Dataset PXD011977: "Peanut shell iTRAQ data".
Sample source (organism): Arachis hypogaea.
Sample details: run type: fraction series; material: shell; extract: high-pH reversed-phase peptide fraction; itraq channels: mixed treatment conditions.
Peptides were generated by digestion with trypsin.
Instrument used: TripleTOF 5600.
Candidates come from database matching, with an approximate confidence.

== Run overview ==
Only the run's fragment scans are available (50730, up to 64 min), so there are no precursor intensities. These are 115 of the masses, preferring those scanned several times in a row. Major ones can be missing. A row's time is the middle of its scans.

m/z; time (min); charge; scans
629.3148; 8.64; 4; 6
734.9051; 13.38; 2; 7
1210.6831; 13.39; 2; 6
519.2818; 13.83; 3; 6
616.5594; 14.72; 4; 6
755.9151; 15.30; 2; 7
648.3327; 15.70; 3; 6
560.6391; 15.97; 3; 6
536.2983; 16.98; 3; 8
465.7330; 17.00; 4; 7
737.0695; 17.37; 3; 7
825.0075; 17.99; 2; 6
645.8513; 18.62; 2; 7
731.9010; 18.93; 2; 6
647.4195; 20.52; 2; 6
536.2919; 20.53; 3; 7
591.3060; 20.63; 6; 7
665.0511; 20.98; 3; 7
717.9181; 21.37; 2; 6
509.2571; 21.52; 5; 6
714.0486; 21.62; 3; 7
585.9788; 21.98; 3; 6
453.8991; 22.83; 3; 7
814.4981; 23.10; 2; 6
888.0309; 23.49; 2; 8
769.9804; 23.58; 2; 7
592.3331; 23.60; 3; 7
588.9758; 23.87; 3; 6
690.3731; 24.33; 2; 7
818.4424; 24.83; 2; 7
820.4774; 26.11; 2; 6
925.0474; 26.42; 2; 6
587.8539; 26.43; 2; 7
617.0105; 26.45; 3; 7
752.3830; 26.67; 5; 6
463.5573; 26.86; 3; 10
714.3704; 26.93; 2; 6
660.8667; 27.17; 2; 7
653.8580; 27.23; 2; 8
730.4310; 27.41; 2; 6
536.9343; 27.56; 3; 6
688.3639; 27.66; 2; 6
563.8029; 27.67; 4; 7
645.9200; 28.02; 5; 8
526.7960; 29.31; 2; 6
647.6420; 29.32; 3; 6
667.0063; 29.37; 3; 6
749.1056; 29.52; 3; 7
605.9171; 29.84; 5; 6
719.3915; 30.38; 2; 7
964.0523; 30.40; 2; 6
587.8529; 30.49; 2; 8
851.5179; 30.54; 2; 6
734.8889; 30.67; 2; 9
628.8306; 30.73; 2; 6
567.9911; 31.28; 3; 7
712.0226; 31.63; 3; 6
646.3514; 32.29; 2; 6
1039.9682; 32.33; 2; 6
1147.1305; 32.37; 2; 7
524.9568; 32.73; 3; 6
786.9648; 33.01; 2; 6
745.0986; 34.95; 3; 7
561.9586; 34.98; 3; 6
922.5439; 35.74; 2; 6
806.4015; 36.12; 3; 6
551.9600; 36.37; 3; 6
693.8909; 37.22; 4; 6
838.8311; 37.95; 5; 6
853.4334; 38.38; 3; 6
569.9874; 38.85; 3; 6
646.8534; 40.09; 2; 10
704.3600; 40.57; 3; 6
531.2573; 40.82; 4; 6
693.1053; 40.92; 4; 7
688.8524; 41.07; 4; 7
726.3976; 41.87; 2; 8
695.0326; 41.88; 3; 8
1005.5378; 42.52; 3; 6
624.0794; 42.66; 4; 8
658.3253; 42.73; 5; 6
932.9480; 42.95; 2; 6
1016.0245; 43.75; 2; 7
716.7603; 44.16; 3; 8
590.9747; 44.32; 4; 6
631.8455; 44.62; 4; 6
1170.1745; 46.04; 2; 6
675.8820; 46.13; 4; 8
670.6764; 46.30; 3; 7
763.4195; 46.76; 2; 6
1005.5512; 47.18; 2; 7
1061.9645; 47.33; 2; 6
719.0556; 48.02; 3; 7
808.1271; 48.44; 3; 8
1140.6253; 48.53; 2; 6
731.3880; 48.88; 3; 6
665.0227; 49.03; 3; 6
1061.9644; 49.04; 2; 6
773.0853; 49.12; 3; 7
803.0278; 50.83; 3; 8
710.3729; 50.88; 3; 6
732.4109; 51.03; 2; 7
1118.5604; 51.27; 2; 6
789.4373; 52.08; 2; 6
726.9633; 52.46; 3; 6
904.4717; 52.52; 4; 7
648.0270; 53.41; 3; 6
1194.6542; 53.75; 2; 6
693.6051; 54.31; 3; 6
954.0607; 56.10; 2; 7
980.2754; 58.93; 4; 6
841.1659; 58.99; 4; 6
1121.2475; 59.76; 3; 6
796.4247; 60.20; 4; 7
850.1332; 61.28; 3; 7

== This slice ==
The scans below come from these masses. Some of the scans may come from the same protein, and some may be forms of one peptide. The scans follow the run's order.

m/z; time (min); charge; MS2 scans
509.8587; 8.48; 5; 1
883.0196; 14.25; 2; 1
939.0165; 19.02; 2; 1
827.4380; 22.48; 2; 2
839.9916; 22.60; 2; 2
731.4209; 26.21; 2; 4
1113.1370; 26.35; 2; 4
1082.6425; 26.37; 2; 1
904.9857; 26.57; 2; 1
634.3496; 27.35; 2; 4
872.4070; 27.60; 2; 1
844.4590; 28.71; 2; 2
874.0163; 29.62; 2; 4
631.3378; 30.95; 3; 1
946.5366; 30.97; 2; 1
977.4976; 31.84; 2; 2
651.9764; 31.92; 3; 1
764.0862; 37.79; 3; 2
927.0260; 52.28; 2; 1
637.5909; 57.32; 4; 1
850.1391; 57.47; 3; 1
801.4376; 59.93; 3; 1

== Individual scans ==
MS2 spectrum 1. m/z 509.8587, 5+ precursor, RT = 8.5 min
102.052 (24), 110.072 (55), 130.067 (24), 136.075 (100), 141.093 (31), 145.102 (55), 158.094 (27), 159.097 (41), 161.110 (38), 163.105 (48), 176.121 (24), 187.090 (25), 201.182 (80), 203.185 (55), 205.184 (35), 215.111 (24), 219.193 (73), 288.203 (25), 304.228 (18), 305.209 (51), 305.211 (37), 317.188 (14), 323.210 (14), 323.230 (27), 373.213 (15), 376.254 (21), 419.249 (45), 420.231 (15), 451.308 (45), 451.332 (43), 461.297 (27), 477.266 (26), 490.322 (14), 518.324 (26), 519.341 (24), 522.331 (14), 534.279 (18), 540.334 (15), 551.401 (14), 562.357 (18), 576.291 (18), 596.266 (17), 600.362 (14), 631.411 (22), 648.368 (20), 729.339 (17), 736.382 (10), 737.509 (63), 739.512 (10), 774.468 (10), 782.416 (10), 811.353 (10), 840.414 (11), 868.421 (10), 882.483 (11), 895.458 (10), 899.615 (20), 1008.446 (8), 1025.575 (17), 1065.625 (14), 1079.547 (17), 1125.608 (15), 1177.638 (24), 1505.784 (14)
Sequence: not identified

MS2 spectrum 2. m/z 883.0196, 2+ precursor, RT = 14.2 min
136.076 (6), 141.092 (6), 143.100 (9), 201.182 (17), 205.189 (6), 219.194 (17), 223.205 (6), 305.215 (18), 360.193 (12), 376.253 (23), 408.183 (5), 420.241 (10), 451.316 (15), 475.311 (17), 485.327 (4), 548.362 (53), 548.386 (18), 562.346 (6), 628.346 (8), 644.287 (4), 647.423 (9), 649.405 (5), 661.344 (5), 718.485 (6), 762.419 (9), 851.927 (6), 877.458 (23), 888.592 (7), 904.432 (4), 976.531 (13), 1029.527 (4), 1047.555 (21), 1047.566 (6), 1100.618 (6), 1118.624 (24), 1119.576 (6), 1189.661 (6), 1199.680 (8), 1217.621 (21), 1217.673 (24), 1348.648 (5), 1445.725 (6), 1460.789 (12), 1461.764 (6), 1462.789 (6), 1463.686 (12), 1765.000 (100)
Sequence: [iTRAQ8plex]-AVSAEDVAAVPK[iTRAQ8plex] (confident, 99%)
From: Low-temperature-induced 65 kDa protein (Ahy_A09g042483, A0A445BG34)
Assignments:
451.316,y1
548.362,y2
718.485,y4
888.592,y6
376.253,b1
475.311,b2
562.346,b3
762.419,b5
877.458,b6
976.531,b7
1047.566,b8
1217.673,b10
1199.680,b10-H2O
305.215,intact tag

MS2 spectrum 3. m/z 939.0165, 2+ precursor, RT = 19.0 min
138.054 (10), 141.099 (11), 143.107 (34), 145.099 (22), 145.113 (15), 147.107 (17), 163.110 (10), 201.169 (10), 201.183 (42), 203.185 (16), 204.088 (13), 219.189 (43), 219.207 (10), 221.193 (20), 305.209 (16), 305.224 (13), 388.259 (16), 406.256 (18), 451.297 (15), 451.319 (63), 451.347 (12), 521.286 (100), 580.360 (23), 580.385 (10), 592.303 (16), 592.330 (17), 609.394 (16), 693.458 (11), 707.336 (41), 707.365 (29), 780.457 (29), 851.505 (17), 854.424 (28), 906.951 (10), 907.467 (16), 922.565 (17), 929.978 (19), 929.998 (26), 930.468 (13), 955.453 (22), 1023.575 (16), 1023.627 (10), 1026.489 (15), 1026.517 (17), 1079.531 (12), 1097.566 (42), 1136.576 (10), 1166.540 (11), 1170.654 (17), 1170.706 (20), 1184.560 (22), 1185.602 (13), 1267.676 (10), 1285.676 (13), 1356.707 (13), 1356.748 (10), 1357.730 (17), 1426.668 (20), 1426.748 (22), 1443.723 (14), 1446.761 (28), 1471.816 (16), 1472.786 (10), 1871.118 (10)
Sequence: [iTRAQ8plex]-TDADFTAASLEK[iTRAQ8plex] (confident, 99%)
From: Beta-galactosidase (Ahy_B08g094380, A0A444Y8S4)
Assignments:
451.319,y1
580.360,y2
693.458,y3
851.505,y5
922.565,y6
1170.654,y8
1285.676,y9
1356.748,y10
406.256,b1
521.286,b2
592.330,b3
707.365,b4
854.424,b5
955.453,b6
1026.517,b7
1184.560,b9
1267.676,y9-H2O
1079.531,b8-H2O
1166.540,b9-H2O
929.998,precursor-H2O^2

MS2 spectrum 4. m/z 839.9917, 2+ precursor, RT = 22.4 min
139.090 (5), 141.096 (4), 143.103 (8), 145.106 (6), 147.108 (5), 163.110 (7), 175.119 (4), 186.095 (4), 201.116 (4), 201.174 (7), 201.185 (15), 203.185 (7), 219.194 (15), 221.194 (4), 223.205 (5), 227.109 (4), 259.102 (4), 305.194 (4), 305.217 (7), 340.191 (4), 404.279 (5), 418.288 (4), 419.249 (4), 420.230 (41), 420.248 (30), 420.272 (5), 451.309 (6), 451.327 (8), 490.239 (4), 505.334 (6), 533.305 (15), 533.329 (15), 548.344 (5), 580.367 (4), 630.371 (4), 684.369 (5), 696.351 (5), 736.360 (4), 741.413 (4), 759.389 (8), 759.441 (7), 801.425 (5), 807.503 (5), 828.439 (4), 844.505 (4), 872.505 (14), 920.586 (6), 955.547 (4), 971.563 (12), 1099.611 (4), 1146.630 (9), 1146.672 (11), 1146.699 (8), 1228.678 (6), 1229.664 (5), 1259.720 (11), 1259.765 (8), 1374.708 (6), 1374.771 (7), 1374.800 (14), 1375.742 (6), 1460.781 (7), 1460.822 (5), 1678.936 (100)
Sequence: [iTRAQ8plex]-DLPELVQEK[iTRAQ8plex] (confident, 99%)
From: Low-temperature-induced 65 kDa protein (Ahy_A09g042483, A0A445BG34)
Assignments:
451.309,y1
580.367,y2
807.503,y4
920.586,y5
1146.672,y7
1259.765,y8
533.329,b2
630.371,b3
872.505,b5
971.563,b6
1099.611,b7
1228.678,b8
741.413,b4-H2O
505.334,a2

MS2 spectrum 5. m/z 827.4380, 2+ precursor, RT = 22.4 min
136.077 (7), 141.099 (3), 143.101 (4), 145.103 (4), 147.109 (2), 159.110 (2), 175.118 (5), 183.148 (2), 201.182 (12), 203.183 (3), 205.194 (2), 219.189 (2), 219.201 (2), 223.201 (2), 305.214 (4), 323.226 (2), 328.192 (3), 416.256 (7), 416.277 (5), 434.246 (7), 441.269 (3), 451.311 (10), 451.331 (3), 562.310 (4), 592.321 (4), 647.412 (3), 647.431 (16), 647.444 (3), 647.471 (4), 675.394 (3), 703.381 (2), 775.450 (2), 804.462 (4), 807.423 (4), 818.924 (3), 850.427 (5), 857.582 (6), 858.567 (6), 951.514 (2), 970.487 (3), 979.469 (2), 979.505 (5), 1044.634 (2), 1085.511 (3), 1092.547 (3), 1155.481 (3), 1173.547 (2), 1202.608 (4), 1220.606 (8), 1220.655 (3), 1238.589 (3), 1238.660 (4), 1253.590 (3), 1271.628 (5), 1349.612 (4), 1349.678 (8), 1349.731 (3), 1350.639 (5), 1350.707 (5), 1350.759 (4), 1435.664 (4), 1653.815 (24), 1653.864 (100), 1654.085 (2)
Sequence: [iTRAQ8plex]-EQIEFTADQLR (confident, 99%)
From: Agenet domain-containing protein (Ahy_B09g096273, A0A444XJI9)
Assignments:
175.118,y1
416.256,y3
703.381,y6
850.427,y7
979.469,y8
1092.547,y9
1220.606,y10
434.246,b1
562.310,b2
675.394,b3
951.514,b5
1238.589,b8
1202.608,y10-H2O
1349.678,b9-NH3
647.412,a3
818.924,precursor-NH3^2
1653.864,precursor

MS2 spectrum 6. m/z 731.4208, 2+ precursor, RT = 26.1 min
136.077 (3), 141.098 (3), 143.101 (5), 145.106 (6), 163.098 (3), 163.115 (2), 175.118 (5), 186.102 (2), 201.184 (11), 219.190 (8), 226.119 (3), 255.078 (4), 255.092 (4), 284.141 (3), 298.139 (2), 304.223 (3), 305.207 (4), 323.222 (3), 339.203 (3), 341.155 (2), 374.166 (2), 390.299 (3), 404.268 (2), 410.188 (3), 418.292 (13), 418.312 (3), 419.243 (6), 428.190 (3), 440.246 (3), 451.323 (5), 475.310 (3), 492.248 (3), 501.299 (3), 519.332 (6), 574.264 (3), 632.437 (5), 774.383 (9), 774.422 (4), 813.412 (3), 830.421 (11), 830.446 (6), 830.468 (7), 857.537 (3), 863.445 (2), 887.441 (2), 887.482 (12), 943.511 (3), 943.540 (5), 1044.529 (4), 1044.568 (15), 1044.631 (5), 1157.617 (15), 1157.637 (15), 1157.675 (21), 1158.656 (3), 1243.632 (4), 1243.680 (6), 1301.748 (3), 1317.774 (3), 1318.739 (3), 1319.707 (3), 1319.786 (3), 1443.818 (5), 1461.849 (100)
Sequence: [iTRAQ8plex]-LTLPQLTSER (probable, 90%)
From: Ribosome-recycling factor, chloroplastic (RRF, T2BAV2)
Assignments:
175.118,y1
492.248,y4
830.446,y7
943.511,y8
1044.568,y9
418.292,b1
632.437,b3
857.537,b5
374.166,y3-NH3
813.412,y7-NH3
390.299,a1
1461.849,precursor

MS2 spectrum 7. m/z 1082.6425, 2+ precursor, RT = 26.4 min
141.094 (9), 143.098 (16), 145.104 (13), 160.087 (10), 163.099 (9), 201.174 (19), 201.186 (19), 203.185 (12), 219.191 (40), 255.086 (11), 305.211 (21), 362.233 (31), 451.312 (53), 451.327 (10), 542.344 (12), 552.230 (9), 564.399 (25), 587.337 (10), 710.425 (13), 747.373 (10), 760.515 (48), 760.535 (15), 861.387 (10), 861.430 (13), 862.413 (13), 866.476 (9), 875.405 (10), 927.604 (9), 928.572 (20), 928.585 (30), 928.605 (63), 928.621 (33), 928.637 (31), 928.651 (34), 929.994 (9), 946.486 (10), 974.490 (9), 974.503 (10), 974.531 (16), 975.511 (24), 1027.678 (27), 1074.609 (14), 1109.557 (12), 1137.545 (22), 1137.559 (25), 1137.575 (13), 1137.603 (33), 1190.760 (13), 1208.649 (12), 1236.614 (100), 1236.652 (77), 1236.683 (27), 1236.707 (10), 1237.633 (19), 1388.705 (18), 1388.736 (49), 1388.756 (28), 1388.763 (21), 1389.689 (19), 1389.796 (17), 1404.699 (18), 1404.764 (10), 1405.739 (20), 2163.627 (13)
Sequence: [iTRAQ8plex]-GPQC[Carbamidomethyl]NLYVPAPVLK[iTRAQ8plex] (confident, 99%)
From: Beta-galactosidase (Ahy_B08g094380, A0A444Y8S4)
Assignments:
451.312,y1
564.399,y2
760.515,y4
928.621,y6
1027.678,y7
1190.760,y8
362.233,b1
587.337,b3
747.373,b4
861.430,b5
974.503,b6
1137.559,b7
1236.652,b8
1404.699,b10
305.211,intact tag

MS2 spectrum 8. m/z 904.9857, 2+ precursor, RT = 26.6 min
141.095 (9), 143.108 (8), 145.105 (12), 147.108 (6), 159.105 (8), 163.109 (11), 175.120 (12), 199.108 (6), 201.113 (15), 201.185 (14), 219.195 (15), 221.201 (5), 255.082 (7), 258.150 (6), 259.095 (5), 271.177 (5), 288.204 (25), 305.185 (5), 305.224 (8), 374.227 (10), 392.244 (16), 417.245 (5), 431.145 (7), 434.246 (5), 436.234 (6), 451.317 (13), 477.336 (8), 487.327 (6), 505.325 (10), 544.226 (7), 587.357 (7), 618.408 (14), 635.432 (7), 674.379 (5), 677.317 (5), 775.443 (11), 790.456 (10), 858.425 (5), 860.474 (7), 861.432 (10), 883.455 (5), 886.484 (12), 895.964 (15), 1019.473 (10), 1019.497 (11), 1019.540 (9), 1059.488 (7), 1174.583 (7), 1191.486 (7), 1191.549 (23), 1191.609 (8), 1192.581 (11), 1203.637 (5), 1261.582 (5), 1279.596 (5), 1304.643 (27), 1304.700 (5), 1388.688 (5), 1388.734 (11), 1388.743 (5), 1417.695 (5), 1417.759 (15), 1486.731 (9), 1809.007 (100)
Sequence: [iTRAQ8plex]-SLLGDDETSGLEIR (confident, 99%)
From: Glycosyl hydrolase family 13 catalytic domain-containing protein (Ahy_B06g080068, A0A444YH16)
Assignments:
175.120,y1
288.204,y2
417.245,y3
587.357,y5
674.379,y6
775.443,y7
1019.497,y9
1191.549,y11
1304.643,y12
1417.695,y13
392.244,b1
505.325,b2
618.408,b3
790.456,b5
271.177,y2-NH3
487.327,b2-H2O
477.336,a2
895.964,precursor-H2O^2

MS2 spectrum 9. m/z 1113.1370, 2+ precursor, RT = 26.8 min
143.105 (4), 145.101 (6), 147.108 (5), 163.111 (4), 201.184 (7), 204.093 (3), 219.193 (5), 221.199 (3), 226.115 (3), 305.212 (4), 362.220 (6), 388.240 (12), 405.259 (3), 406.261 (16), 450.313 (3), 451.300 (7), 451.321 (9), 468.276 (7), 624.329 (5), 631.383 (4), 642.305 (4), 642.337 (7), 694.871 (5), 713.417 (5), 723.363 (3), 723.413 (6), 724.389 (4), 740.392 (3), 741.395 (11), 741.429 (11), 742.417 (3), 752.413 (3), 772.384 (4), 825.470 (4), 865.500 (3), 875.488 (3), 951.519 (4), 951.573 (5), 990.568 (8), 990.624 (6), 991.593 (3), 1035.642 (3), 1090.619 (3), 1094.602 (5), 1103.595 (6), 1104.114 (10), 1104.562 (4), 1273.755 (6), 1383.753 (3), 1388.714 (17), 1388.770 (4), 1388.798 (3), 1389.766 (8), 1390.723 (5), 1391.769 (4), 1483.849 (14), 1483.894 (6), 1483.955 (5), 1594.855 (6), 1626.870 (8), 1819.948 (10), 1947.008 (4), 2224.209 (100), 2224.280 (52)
Sequence: [iTRAQ8plex]-YSSVPLPSVPSNIQK[iTRAQ8plex] via the M+1 peak (unlikely, 35%)
From: Beta-galactosidase (Ahy_B08g094380, A0A444Y8S4), if the peptide is right
Assignments:
451.321,y1
1273.755,y9
1483.894,y11
468.276,b1
642.337,b3
741.395,b4
624.329,b3-H2O
713.417,a4
1104.114,precursor-NH3^2
2224.280,precursor
305.212,intact tag

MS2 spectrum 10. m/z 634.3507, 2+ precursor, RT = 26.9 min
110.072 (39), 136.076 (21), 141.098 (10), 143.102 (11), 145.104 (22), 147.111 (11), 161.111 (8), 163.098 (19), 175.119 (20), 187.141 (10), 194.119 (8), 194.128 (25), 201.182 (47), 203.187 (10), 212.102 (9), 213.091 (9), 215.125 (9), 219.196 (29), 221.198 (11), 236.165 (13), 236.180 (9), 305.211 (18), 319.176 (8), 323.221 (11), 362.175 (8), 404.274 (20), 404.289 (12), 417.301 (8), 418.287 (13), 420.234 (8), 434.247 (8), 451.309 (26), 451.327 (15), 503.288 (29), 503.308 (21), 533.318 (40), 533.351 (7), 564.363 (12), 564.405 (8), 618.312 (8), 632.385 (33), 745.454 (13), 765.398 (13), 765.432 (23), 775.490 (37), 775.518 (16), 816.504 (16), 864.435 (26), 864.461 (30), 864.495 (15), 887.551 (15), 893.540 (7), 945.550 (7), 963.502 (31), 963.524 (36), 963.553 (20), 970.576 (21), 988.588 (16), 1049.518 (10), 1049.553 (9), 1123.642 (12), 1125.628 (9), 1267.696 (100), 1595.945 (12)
Sequence: [iTRAQ8plex]-VVFDLAGSR (probable, 90%)
From: Peptidase A1 domain-containing protein (Ahy_A08g041108, A0A445C1N1)
Assignments:
175.119,y1
319.176,y3
503.288,y5
618.312,y6
765.398,y7
864.461,y8
404.274,b1
765.432,b4
988.588,b7-H2O
305.211,intact tag

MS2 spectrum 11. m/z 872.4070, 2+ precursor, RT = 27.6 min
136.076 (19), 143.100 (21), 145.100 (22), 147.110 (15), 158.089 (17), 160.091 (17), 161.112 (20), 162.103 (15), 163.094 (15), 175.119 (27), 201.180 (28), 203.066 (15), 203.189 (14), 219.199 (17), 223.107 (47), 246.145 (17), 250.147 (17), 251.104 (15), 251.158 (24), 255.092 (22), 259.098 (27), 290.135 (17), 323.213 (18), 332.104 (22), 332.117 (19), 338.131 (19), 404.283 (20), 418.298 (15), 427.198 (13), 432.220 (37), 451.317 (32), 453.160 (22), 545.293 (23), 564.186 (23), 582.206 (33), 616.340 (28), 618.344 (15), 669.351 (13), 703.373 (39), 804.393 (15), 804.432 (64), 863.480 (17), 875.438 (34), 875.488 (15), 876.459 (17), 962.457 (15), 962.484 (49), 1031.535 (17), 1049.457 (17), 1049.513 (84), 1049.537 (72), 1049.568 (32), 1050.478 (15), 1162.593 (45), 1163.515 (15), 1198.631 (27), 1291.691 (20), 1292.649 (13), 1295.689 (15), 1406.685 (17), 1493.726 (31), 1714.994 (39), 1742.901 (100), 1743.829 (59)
Sequence: SYSDEISSATSAIAADR (confident, 99%)
From: Low-temperature-induced 65 kDa protein (Ahy_A09g042483, A0A445BG34)
Assignments:
175.119,y1
432.220,y4
545.293,y5
616.340,y6
703.373,y7
804.432,y8
962.484,y10
1049.513,y11
1162.593,y12
1406.685,y14
1493.726,y15
251.104,b2
338.131,b3
453.160,b4
582.206,b5
158.089,y1-NH3
564.186,b5-H2O
223.107,a2
136.076,imm Y

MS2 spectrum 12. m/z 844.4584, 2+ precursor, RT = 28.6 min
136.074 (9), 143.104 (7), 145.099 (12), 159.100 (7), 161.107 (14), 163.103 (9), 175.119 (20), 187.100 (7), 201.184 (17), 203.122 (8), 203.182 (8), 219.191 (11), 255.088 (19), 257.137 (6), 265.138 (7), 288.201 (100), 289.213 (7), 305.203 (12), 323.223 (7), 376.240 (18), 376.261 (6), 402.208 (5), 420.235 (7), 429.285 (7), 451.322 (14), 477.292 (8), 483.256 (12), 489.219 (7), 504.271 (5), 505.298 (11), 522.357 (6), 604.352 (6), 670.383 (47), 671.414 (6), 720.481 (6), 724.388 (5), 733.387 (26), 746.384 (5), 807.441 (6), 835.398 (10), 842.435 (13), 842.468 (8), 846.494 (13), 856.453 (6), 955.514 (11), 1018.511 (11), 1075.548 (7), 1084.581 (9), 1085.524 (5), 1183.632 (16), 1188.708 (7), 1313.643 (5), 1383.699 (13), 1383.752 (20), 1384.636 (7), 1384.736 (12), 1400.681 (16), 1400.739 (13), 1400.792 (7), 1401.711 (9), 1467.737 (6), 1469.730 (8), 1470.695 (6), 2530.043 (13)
Sequence: [iTRAQ8plex]-AEVEIGDGLPDIR (confident, 99%)
From: Methyltransferase (Ahy_A03g013859, A0A445DWC1)
Assignments:
175.119,y1
288.201,y2
670.383,y6
842.435,y8
955.514,y9
1084.581,y10
1183.632,y11
505.298,b2
604.352,b3
846.494,b5
1075.548,b8
1400.739,b11
483.256,y4-NH3
477.292,a2

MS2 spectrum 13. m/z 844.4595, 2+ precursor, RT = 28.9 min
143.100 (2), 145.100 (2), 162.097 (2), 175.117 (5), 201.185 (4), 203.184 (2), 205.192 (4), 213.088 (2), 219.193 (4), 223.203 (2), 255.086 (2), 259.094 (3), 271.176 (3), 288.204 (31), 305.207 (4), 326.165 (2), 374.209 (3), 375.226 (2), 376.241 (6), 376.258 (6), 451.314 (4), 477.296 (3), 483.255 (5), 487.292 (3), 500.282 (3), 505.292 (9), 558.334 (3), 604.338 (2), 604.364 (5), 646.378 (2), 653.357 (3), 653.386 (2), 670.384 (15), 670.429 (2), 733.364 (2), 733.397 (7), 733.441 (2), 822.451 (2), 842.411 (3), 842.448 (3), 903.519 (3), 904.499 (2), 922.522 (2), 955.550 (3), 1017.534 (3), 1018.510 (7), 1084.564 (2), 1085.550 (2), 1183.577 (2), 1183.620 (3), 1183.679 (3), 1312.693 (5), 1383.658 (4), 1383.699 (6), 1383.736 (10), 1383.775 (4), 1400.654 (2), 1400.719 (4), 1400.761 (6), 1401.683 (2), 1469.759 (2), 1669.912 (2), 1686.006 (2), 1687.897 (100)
Same precursor as scan 12 and at about the same time. Shared peaks include that scan's b3, b11, y1, y2, y6, y8, y10 and y11.
Sequence: [iTRAQ8plex]-AEVEIGDGLPDIR (confident, 99%)
From: Methyltransferase (Ahy_A03g013859, A0A445DWC1)
Assignments:
175.117,y1
288.204,y2
500.282,y4
670.384,y6
842.448,y8
1084.564,y10
1183.620,y11
1312.693,y12
505.292,b2
604.364,b3
733.397,b4
903.519,b6
1400.719,b11
271.176,y2-NH3
483.255,y4-NH3
653.357,y6-NH3
477.296,a2

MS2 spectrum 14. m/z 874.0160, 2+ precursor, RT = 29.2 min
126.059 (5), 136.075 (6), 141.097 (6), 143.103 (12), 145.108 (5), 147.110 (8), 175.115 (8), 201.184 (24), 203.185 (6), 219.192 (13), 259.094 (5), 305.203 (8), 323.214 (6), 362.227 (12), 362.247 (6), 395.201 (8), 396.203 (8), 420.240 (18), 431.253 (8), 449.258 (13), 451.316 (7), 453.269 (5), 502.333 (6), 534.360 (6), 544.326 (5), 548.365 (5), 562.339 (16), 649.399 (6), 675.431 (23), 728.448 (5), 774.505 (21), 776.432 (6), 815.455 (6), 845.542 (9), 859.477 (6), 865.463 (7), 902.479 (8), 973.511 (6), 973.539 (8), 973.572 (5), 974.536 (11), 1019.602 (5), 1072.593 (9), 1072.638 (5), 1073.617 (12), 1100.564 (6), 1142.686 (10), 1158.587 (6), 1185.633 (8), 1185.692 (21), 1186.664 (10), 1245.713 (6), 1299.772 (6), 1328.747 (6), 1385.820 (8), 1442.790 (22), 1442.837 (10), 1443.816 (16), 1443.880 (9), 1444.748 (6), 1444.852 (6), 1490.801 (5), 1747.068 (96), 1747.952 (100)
Sequence: [iTRAQ8plex]-GSILVASSPEILTR (confident, 99%)
From: anthranilate synthase (Ahy_B09g099660, A0A444XUC6)
Assignments:
502.333,y4
815.455,y7
902.479,y8
973.539,y9
1072.593,y10
1185.692,y11
1385.820,y13
449.258,b2
562.339,b3
675.431,b4
774.505,b5
845.542,b6
1019.602,b8
1245.713,b10
431.253,b2-H2O
534.360,a3
453.269,PEIL internal

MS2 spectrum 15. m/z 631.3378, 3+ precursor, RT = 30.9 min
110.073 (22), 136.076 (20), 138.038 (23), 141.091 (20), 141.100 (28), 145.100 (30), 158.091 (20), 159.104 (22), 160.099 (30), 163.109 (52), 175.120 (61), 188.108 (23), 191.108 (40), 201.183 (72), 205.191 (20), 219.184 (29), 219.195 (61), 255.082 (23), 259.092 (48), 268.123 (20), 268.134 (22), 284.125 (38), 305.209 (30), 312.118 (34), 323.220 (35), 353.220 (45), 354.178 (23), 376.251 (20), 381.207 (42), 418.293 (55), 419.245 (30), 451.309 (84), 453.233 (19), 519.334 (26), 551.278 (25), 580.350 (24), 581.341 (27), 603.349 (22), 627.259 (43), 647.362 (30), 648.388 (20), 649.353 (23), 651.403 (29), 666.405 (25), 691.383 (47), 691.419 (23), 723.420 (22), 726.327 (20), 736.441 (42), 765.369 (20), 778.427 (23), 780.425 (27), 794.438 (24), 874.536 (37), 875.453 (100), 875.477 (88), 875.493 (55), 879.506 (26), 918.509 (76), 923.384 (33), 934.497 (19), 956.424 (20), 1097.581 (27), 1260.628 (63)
Sequence: [iTRAQ8plex]-LTGDLNVPAGQVTFR (probable, 90%)
From: Uncharacterized protein (Ahy_A01g001926, A0A445EPP3)
Assignments:
175.120,y1
778.427,y7
875.477,y8
418.293,b1
691.383,b4
918.509,b6
158.091,y1-NH3
381.207,y7-NH3^2
305.209,intact tag

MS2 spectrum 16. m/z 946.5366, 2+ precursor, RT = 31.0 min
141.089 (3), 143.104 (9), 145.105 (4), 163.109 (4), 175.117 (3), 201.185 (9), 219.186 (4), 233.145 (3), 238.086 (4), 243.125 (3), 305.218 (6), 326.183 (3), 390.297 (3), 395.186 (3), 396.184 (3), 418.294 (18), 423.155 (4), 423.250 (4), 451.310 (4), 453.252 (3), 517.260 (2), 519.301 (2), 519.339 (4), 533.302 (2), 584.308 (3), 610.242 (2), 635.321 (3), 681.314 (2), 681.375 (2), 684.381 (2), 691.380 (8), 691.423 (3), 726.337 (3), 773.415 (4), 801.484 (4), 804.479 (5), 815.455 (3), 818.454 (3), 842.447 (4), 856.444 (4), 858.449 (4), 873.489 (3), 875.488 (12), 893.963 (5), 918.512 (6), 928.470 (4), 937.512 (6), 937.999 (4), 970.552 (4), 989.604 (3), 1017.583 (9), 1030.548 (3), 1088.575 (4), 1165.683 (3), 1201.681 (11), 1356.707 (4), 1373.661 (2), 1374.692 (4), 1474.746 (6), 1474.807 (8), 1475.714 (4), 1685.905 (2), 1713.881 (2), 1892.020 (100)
The same neutral mass as scan 15, in a different charge state and at about the same time. Recurring here: scan 15's b1, b4, b6 and y1.
Sequence: [iTRAQ8plex]-LTGDLNVPAGQVTFR (confident, 99%)
From: Uncharacterized protein (Ahy_A01g001926, A0A445EPP3)
Assignments:
175.117,y1
1088.575,y10
1201.681,y11
1474.746,y14
418.294,b1
519.339,b2
691.380,b4
804.479,b5
918.512,b6
1017.583,b7
858.449,y8-NH3
1356.707,y13-NH3
390.297,a1
937.512,precursor-H2O^2
937.999,precursor-NH3^2

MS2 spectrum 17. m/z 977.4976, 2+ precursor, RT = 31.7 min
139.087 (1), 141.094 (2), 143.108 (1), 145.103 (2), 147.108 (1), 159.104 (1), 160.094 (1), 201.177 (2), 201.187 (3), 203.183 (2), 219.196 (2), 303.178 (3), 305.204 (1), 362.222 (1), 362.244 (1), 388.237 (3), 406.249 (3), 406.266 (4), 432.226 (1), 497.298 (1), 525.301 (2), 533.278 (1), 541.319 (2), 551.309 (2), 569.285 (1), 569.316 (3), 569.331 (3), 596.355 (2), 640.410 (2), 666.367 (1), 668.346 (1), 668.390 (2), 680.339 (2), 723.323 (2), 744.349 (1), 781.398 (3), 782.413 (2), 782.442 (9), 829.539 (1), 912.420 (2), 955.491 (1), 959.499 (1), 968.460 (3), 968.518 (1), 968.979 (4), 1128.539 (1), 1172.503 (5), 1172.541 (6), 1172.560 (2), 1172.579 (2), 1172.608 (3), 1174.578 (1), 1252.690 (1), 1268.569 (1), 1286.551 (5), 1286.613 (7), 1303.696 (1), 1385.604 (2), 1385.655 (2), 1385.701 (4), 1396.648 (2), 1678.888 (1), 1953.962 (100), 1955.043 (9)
Sequence: [iTRAQ8plex]-TYVNPYMTFTEAGR (confident, 99%)
From: Protein transport protein Sec24-like (Ahy_B06g080897, A0A444YJC7)
Assignments:
303.178,y3
432.226,y4
533.278,y5
680.339,y6
781.398,y7
912.420,y8
1172.541,y10
1385.655,y12
406.266,b1
569.316,b2
668.390,b3
782.442,b4
1268.569,y11-H2O
551.309,b2-H2O
541.319,a2
968.979,precursor-NH3^2
1953.962,precursor

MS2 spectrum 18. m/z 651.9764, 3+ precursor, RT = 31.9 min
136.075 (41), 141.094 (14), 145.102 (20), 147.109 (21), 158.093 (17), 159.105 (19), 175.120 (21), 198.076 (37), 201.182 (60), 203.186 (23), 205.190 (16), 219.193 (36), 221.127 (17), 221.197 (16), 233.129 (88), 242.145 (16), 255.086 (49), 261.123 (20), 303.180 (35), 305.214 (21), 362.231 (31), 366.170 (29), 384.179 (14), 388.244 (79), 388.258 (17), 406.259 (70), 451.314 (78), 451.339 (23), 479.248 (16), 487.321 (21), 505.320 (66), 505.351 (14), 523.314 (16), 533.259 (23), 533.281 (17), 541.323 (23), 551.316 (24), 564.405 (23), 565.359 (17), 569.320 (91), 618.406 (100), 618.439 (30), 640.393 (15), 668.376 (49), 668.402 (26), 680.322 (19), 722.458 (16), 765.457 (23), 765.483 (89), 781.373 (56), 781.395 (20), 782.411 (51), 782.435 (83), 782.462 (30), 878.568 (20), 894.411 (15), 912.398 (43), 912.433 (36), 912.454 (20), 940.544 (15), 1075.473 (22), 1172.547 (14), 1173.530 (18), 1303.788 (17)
Same neutral mass as scan 17, in a different charge state and at about the same time. The peaks in common include that scan's b1, b2, b3, b4, y3, y7, y8 and y10.
Sequence: [iTRAQ8plex]-TYVNPYMTFTEAGR (confident, 99%)
From: Protein transport protein Sec24-like (Ahy_B06g080897, A0A444YJC7)
Assignments:
175.120,y1
303.180,y3
533.259,y5
781.395,y7
912.433,y8
1075.473,y9
1172.547,y10
406.259,b1
569.320,b2
668.402,b3
782.435,b4
158.093,y1-NH3
894.411,y8-H2O
551.316,b2-H2O
541.323,a2
640.393,a3
136.075,imm Y
305.214,intact tag

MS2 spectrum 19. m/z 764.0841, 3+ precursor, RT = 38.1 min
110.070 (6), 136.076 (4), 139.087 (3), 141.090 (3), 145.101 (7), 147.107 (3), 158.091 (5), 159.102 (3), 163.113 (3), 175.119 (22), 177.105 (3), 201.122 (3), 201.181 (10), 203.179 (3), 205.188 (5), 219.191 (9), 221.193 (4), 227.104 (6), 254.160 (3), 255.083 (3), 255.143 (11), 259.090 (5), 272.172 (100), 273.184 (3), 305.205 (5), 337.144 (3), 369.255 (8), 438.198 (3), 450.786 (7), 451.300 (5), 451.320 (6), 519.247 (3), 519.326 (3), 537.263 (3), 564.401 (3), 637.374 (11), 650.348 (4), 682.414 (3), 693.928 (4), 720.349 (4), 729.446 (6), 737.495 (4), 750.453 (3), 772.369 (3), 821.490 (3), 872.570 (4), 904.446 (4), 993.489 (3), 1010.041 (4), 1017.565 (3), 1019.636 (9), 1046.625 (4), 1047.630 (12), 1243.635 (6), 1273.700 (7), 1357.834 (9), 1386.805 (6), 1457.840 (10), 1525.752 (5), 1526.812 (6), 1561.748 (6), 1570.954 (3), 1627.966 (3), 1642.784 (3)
Sequence: [iTRAQ8plex]-K[iTRAQ8plex]YFPELAIGFEDPR (confident, 99%)
From: PABS domain-containing protein (Ahy_A07g034027, A0A445CB10)
Assignments:
175.119,y1
272.172,y2
904.446,y8
1243.635,y11
369.255,b1^2
450.786,b2^2
1047.630,b3
637.374,b5^2
1386.805,b6
693.928,b6^2
1457.840,b7
729.446,b7^2
1570.954,b8
1627.966,b9
1010.041,b12^2
158.091,y1-NH3
254.160,y2-H2O
255.143,y2-NH3
872.570,a2
1019.636,a3
227.104,PE internal
136.076,imm Y

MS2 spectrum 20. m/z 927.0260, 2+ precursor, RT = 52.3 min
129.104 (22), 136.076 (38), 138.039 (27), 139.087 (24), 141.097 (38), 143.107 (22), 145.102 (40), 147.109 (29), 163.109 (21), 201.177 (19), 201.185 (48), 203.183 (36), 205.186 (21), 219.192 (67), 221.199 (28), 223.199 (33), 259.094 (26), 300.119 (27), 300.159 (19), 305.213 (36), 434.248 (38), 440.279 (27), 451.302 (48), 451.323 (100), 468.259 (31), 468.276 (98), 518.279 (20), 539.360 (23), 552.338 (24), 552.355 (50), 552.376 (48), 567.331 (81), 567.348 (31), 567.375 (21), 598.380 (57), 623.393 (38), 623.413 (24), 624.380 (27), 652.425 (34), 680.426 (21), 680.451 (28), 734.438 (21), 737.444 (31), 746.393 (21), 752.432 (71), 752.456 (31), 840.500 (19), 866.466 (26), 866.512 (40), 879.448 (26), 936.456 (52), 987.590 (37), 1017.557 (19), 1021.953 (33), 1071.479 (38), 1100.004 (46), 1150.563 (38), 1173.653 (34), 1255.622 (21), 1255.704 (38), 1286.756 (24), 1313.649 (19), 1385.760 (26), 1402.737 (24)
Sequence: [iTRAQ8plex]-YVLGEFLEFK[iTRAQ8plex] (confident, 99%)
From: NERD domain-containing protein (Ahy_A05g024892, A0A445D712)
Assignments:
451.323,y1
598.380,y2
840.500,y4
987.590,y5
1173.653,y7
468.276,b1
567.348,b2
680.426,b3
737.444,b4
1255.704,b8
1402.737,b9
440.279,a1
539.360,a2
652.425,a3
136.076,imm Y
305.213,intact tag

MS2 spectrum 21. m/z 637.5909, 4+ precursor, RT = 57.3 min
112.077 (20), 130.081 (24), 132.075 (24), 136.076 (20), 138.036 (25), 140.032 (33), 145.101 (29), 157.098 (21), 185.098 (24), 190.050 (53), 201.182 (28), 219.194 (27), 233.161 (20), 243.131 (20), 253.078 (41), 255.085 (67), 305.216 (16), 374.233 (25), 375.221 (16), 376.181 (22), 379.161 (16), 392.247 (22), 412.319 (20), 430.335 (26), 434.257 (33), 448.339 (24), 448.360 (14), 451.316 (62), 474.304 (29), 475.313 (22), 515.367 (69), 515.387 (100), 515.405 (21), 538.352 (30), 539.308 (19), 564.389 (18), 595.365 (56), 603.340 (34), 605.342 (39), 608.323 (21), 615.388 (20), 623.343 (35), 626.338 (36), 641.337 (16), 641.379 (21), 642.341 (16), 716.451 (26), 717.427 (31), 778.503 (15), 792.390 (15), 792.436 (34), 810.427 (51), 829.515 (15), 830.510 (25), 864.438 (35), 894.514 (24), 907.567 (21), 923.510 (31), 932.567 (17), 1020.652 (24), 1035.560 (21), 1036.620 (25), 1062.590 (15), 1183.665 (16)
Sequence: [iTRAQ8plex]-SFSPSIIFIDEIDAIGSK[iTRAQ8plex] (confident, 99%)
From: AAA+ ATPase domain-containing protein (Ahy_A10g048469, A0A445B570)
Assignments:
451.316,y1
538.352,y2
595.365,y3
894.514,y6
392.247,b1
539.308,b2
626.338,b3
810.427,b5
923.510,b6
1183.665,b8
608.323,b3-H2O

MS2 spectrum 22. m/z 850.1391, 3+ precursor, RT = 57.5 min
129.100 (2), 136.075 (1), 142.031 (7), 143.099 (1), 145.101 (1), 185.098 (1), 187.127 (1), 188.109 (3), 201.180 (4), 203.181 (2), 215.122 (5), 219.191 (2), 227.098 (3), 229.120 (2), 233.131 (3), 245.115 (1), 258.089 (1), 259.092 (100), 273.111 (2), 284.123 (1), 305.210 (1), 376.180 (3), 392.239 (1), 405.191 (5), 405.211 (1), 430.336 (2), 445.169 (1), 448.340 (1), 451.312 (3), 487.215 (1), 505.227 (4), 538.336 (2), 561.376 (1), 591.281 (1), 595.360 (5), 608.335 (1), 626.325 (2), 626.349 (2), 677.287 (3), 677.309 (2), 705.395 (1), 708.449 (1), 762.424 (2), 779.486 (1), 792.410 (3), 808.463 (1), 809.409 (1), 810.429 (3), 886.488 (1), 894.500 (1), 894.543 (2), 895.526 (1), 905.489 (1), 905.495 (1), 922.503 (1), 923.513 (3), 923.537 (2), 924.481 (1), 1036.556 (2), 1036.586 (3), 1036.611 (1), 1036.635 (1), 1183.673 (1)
Sequence: [iTRAQ8plex]-SFSPSIIFIDEIDAIGSK[iTRAQ8plex] via the M+1 peak (probable, 90%)
From: AAA+ ATPase domain-containing protein (Ahy_A10g048469, A0A445B570)
Assignments:
451.312,y1
538.336,y2
595.360,y3
708.449,y4
779.486,y5
894.500,y6
626.325,y9^2
392.239,b1
626.349,b3
810.429,b5
923.513,b6
1036.586,b7
1183.673,b8
608.335,b3-H2O
705.395,b4-H2O
792.410,b5-H2O
905.495,b6-H2O
305.210,intact tag

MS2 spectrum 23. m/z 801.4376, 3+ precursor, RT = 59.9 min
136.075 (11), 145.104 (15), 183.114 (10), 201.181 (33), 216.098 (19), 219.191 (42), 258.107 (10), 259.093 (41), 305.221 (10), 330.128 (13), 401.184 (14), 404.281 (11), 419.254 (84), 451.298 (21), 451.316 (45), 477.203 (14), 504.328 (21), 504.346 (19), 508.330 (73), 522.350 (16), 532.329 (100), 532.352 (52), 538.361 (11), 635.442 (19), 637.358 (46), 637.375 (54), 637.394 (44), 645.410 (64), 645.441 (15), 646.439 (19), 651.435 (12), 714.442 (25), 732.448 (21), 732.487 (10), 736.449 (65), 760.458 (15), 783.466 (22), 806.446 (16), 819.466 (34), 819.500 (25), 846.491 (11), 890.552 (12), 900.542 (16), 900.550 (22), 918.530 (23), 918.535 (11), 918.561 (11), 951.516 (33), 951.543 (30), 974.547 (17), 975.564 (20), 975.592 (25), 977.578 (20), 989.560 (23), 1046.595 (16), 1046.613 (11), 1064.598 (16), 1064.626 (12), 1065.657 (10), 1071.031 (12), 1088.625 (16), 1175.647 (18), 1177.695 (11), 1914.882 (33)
Sequence: [iTRAQ8plex]-VLSELEYLSLEGNSLK[iTRAQ8plex] (probable, 90%)
From: LRR receptor-like serine/threonine-protein kinase (Ahy_B05g073862, A0A444YX68)
Assignments:
451.316,y1
651.435,y3
951.543,y6
1064.626,y7
404.281,b1
975.564,b6
1046.613,y7-H2O
136.075,imm Y

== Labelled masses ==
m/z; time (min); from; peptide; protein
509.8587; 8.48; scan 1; unknown; -
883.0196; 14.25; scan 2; [iTRAQ8plex]-AVSAEDVAAVPK[iTRAQ8plex]; Low-temperature-induced 65 kDa protein (A0A445BG34)
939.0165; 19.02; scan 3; [iTRAQ8plex]-TDADFTAASLEK[iTRAQ8plex]; Beta-galactosidase (A0A444Y8S4)
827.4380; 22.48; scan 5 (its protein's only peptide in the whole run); [iTRAQ8plex]-EQIEFTADQLR; Agenet domain-containing protein (A0A444XJI9) (rests on one peptide)
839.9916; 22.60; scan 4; [iTRAQ8plex]-DLPELVQEK[iTRAQ8plex]; Low-temperature-induced 65 kDa protein (A0A445BG34)
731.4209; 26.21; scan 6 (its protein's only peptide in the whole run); [iTRAQ8plex]-LTLPQLTSER; RRF (rests on one peptide)
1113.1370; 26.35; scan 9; [iTRAQ8plex]-YSSVPLPSVPSNIQK[iTRAQ8plex] via the M+1 peak (only a guess); Beta-galactosidase (A0A444Y8S4), if the peptide is right
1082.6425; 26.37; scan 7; [iTRAQ8plex]-GPQC[Carbamidomethyl]NLYVPAPVLK[iTRAQ8plex]; Beta-galactosidase (A0A444Y8S4)
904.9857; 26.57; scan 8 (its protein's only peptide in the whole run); [iTRAQ8plex]-SLLGDDETSGLEIR; Glycosyl hydrolase family 13 catalytic domain-containing protein (A0A444YH16) (rests on one peptide)
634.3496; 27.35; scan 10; [iTRAQ8plex]-VVFDLAGSR; Peptidase A1 domain-containing protein (A0A445C1N1)
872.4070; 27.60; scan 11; SYSDEISSATSAIAADR; Low-temperature-induced 65 kDa protein (A0A445BG34)
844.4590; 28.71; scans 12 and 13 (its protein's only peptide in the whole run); [iTRAQ8plex]-AEVEIGDGLPDIR; Methyltransferase (A0A445DWC1) (rests on one peptide)
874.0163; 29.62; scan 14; [iTRAQ8plex]-GSILVASSPEILTR; anthranilate synthase (A0A444XUC6)
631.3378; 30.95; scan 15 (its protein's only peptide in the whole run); [iTRAQ8plex]-LTGDLNVPAGQVTFR; Uncharacterized protein (A0A445EPP3) (rests on one peptide)
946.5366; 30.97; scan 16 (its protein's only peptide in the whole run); [iTRAQ8plex]-LTGDLNVPAGQVTFR; Uncharacterized protein (A0A445EPP3) (rests on one peptide)
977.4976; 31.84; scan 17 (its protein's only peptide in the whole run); [iTRAQ8plex]-TYVNPYMTFTEAGR; Protein transport protein Sec24-like (A0A444YJC7) (rests on one peptide)
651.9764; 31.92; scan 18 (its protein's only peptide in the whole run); [iTRAQ8plex]-TYVNPYMTFTEAGR; Protein transport protein Sec24-like (A0A444YJC7) (rests on one peptide)
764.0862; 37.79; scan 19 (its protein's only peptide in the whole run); [iTRAQ8plex]-K[iTRAQ8plex]YFPELAIGFEDPR; PABS domain-containing protein (A0A445CB10) (rests on one peptide)
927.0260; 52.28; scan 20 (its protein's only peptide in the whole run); [iTRAQ8plex]-YVLGEFLEFK[iTRAQ8plex]; NERD domain-containing protein (A0A445D712) (rests on one peptide)
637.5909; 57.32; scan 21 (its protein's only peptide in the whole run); [iTRAQ8plex]-SFSPSIIFIDEIDAIGSK[iTRAQ8plex]; AAA+ ATPase domain-containing protein (A0A445B570) (rests on one peptide)
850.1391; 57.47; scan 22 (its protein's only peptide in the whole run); [iTRAQ8plex]-SFSPSIIFIDEIDAIGSK[iTRAQ8plex] via the M+1 peak; AAA+ ATPase domain-containing protein (A0A445B570) (rests on one peptide)
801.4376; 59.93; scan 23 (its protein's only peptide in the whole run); [iTRAQ8plex]-VLSELEYLSLEGNSLK[iTRAQ8plex]; LRR receptor-like serine/threonine-protein kinase (A0A444YX68) (rests on one peptide)

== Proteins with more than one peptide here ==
- Scans 2, 4 and 11: 3 peptides of Low-temperature-induced 65 kDa protein (Ahy_A09g042483, A0A445BG34). These scans cover residues 396-404 and 448-476 of its 676 residues.
- Scans 3 and 7: 2 peptides of Beta-galactosidase (Ahy_B08g094380, A0A444Y8S4). These scans cover residues 325-336 and 652-665 of its 705 residues. Scan 9 may belong here too.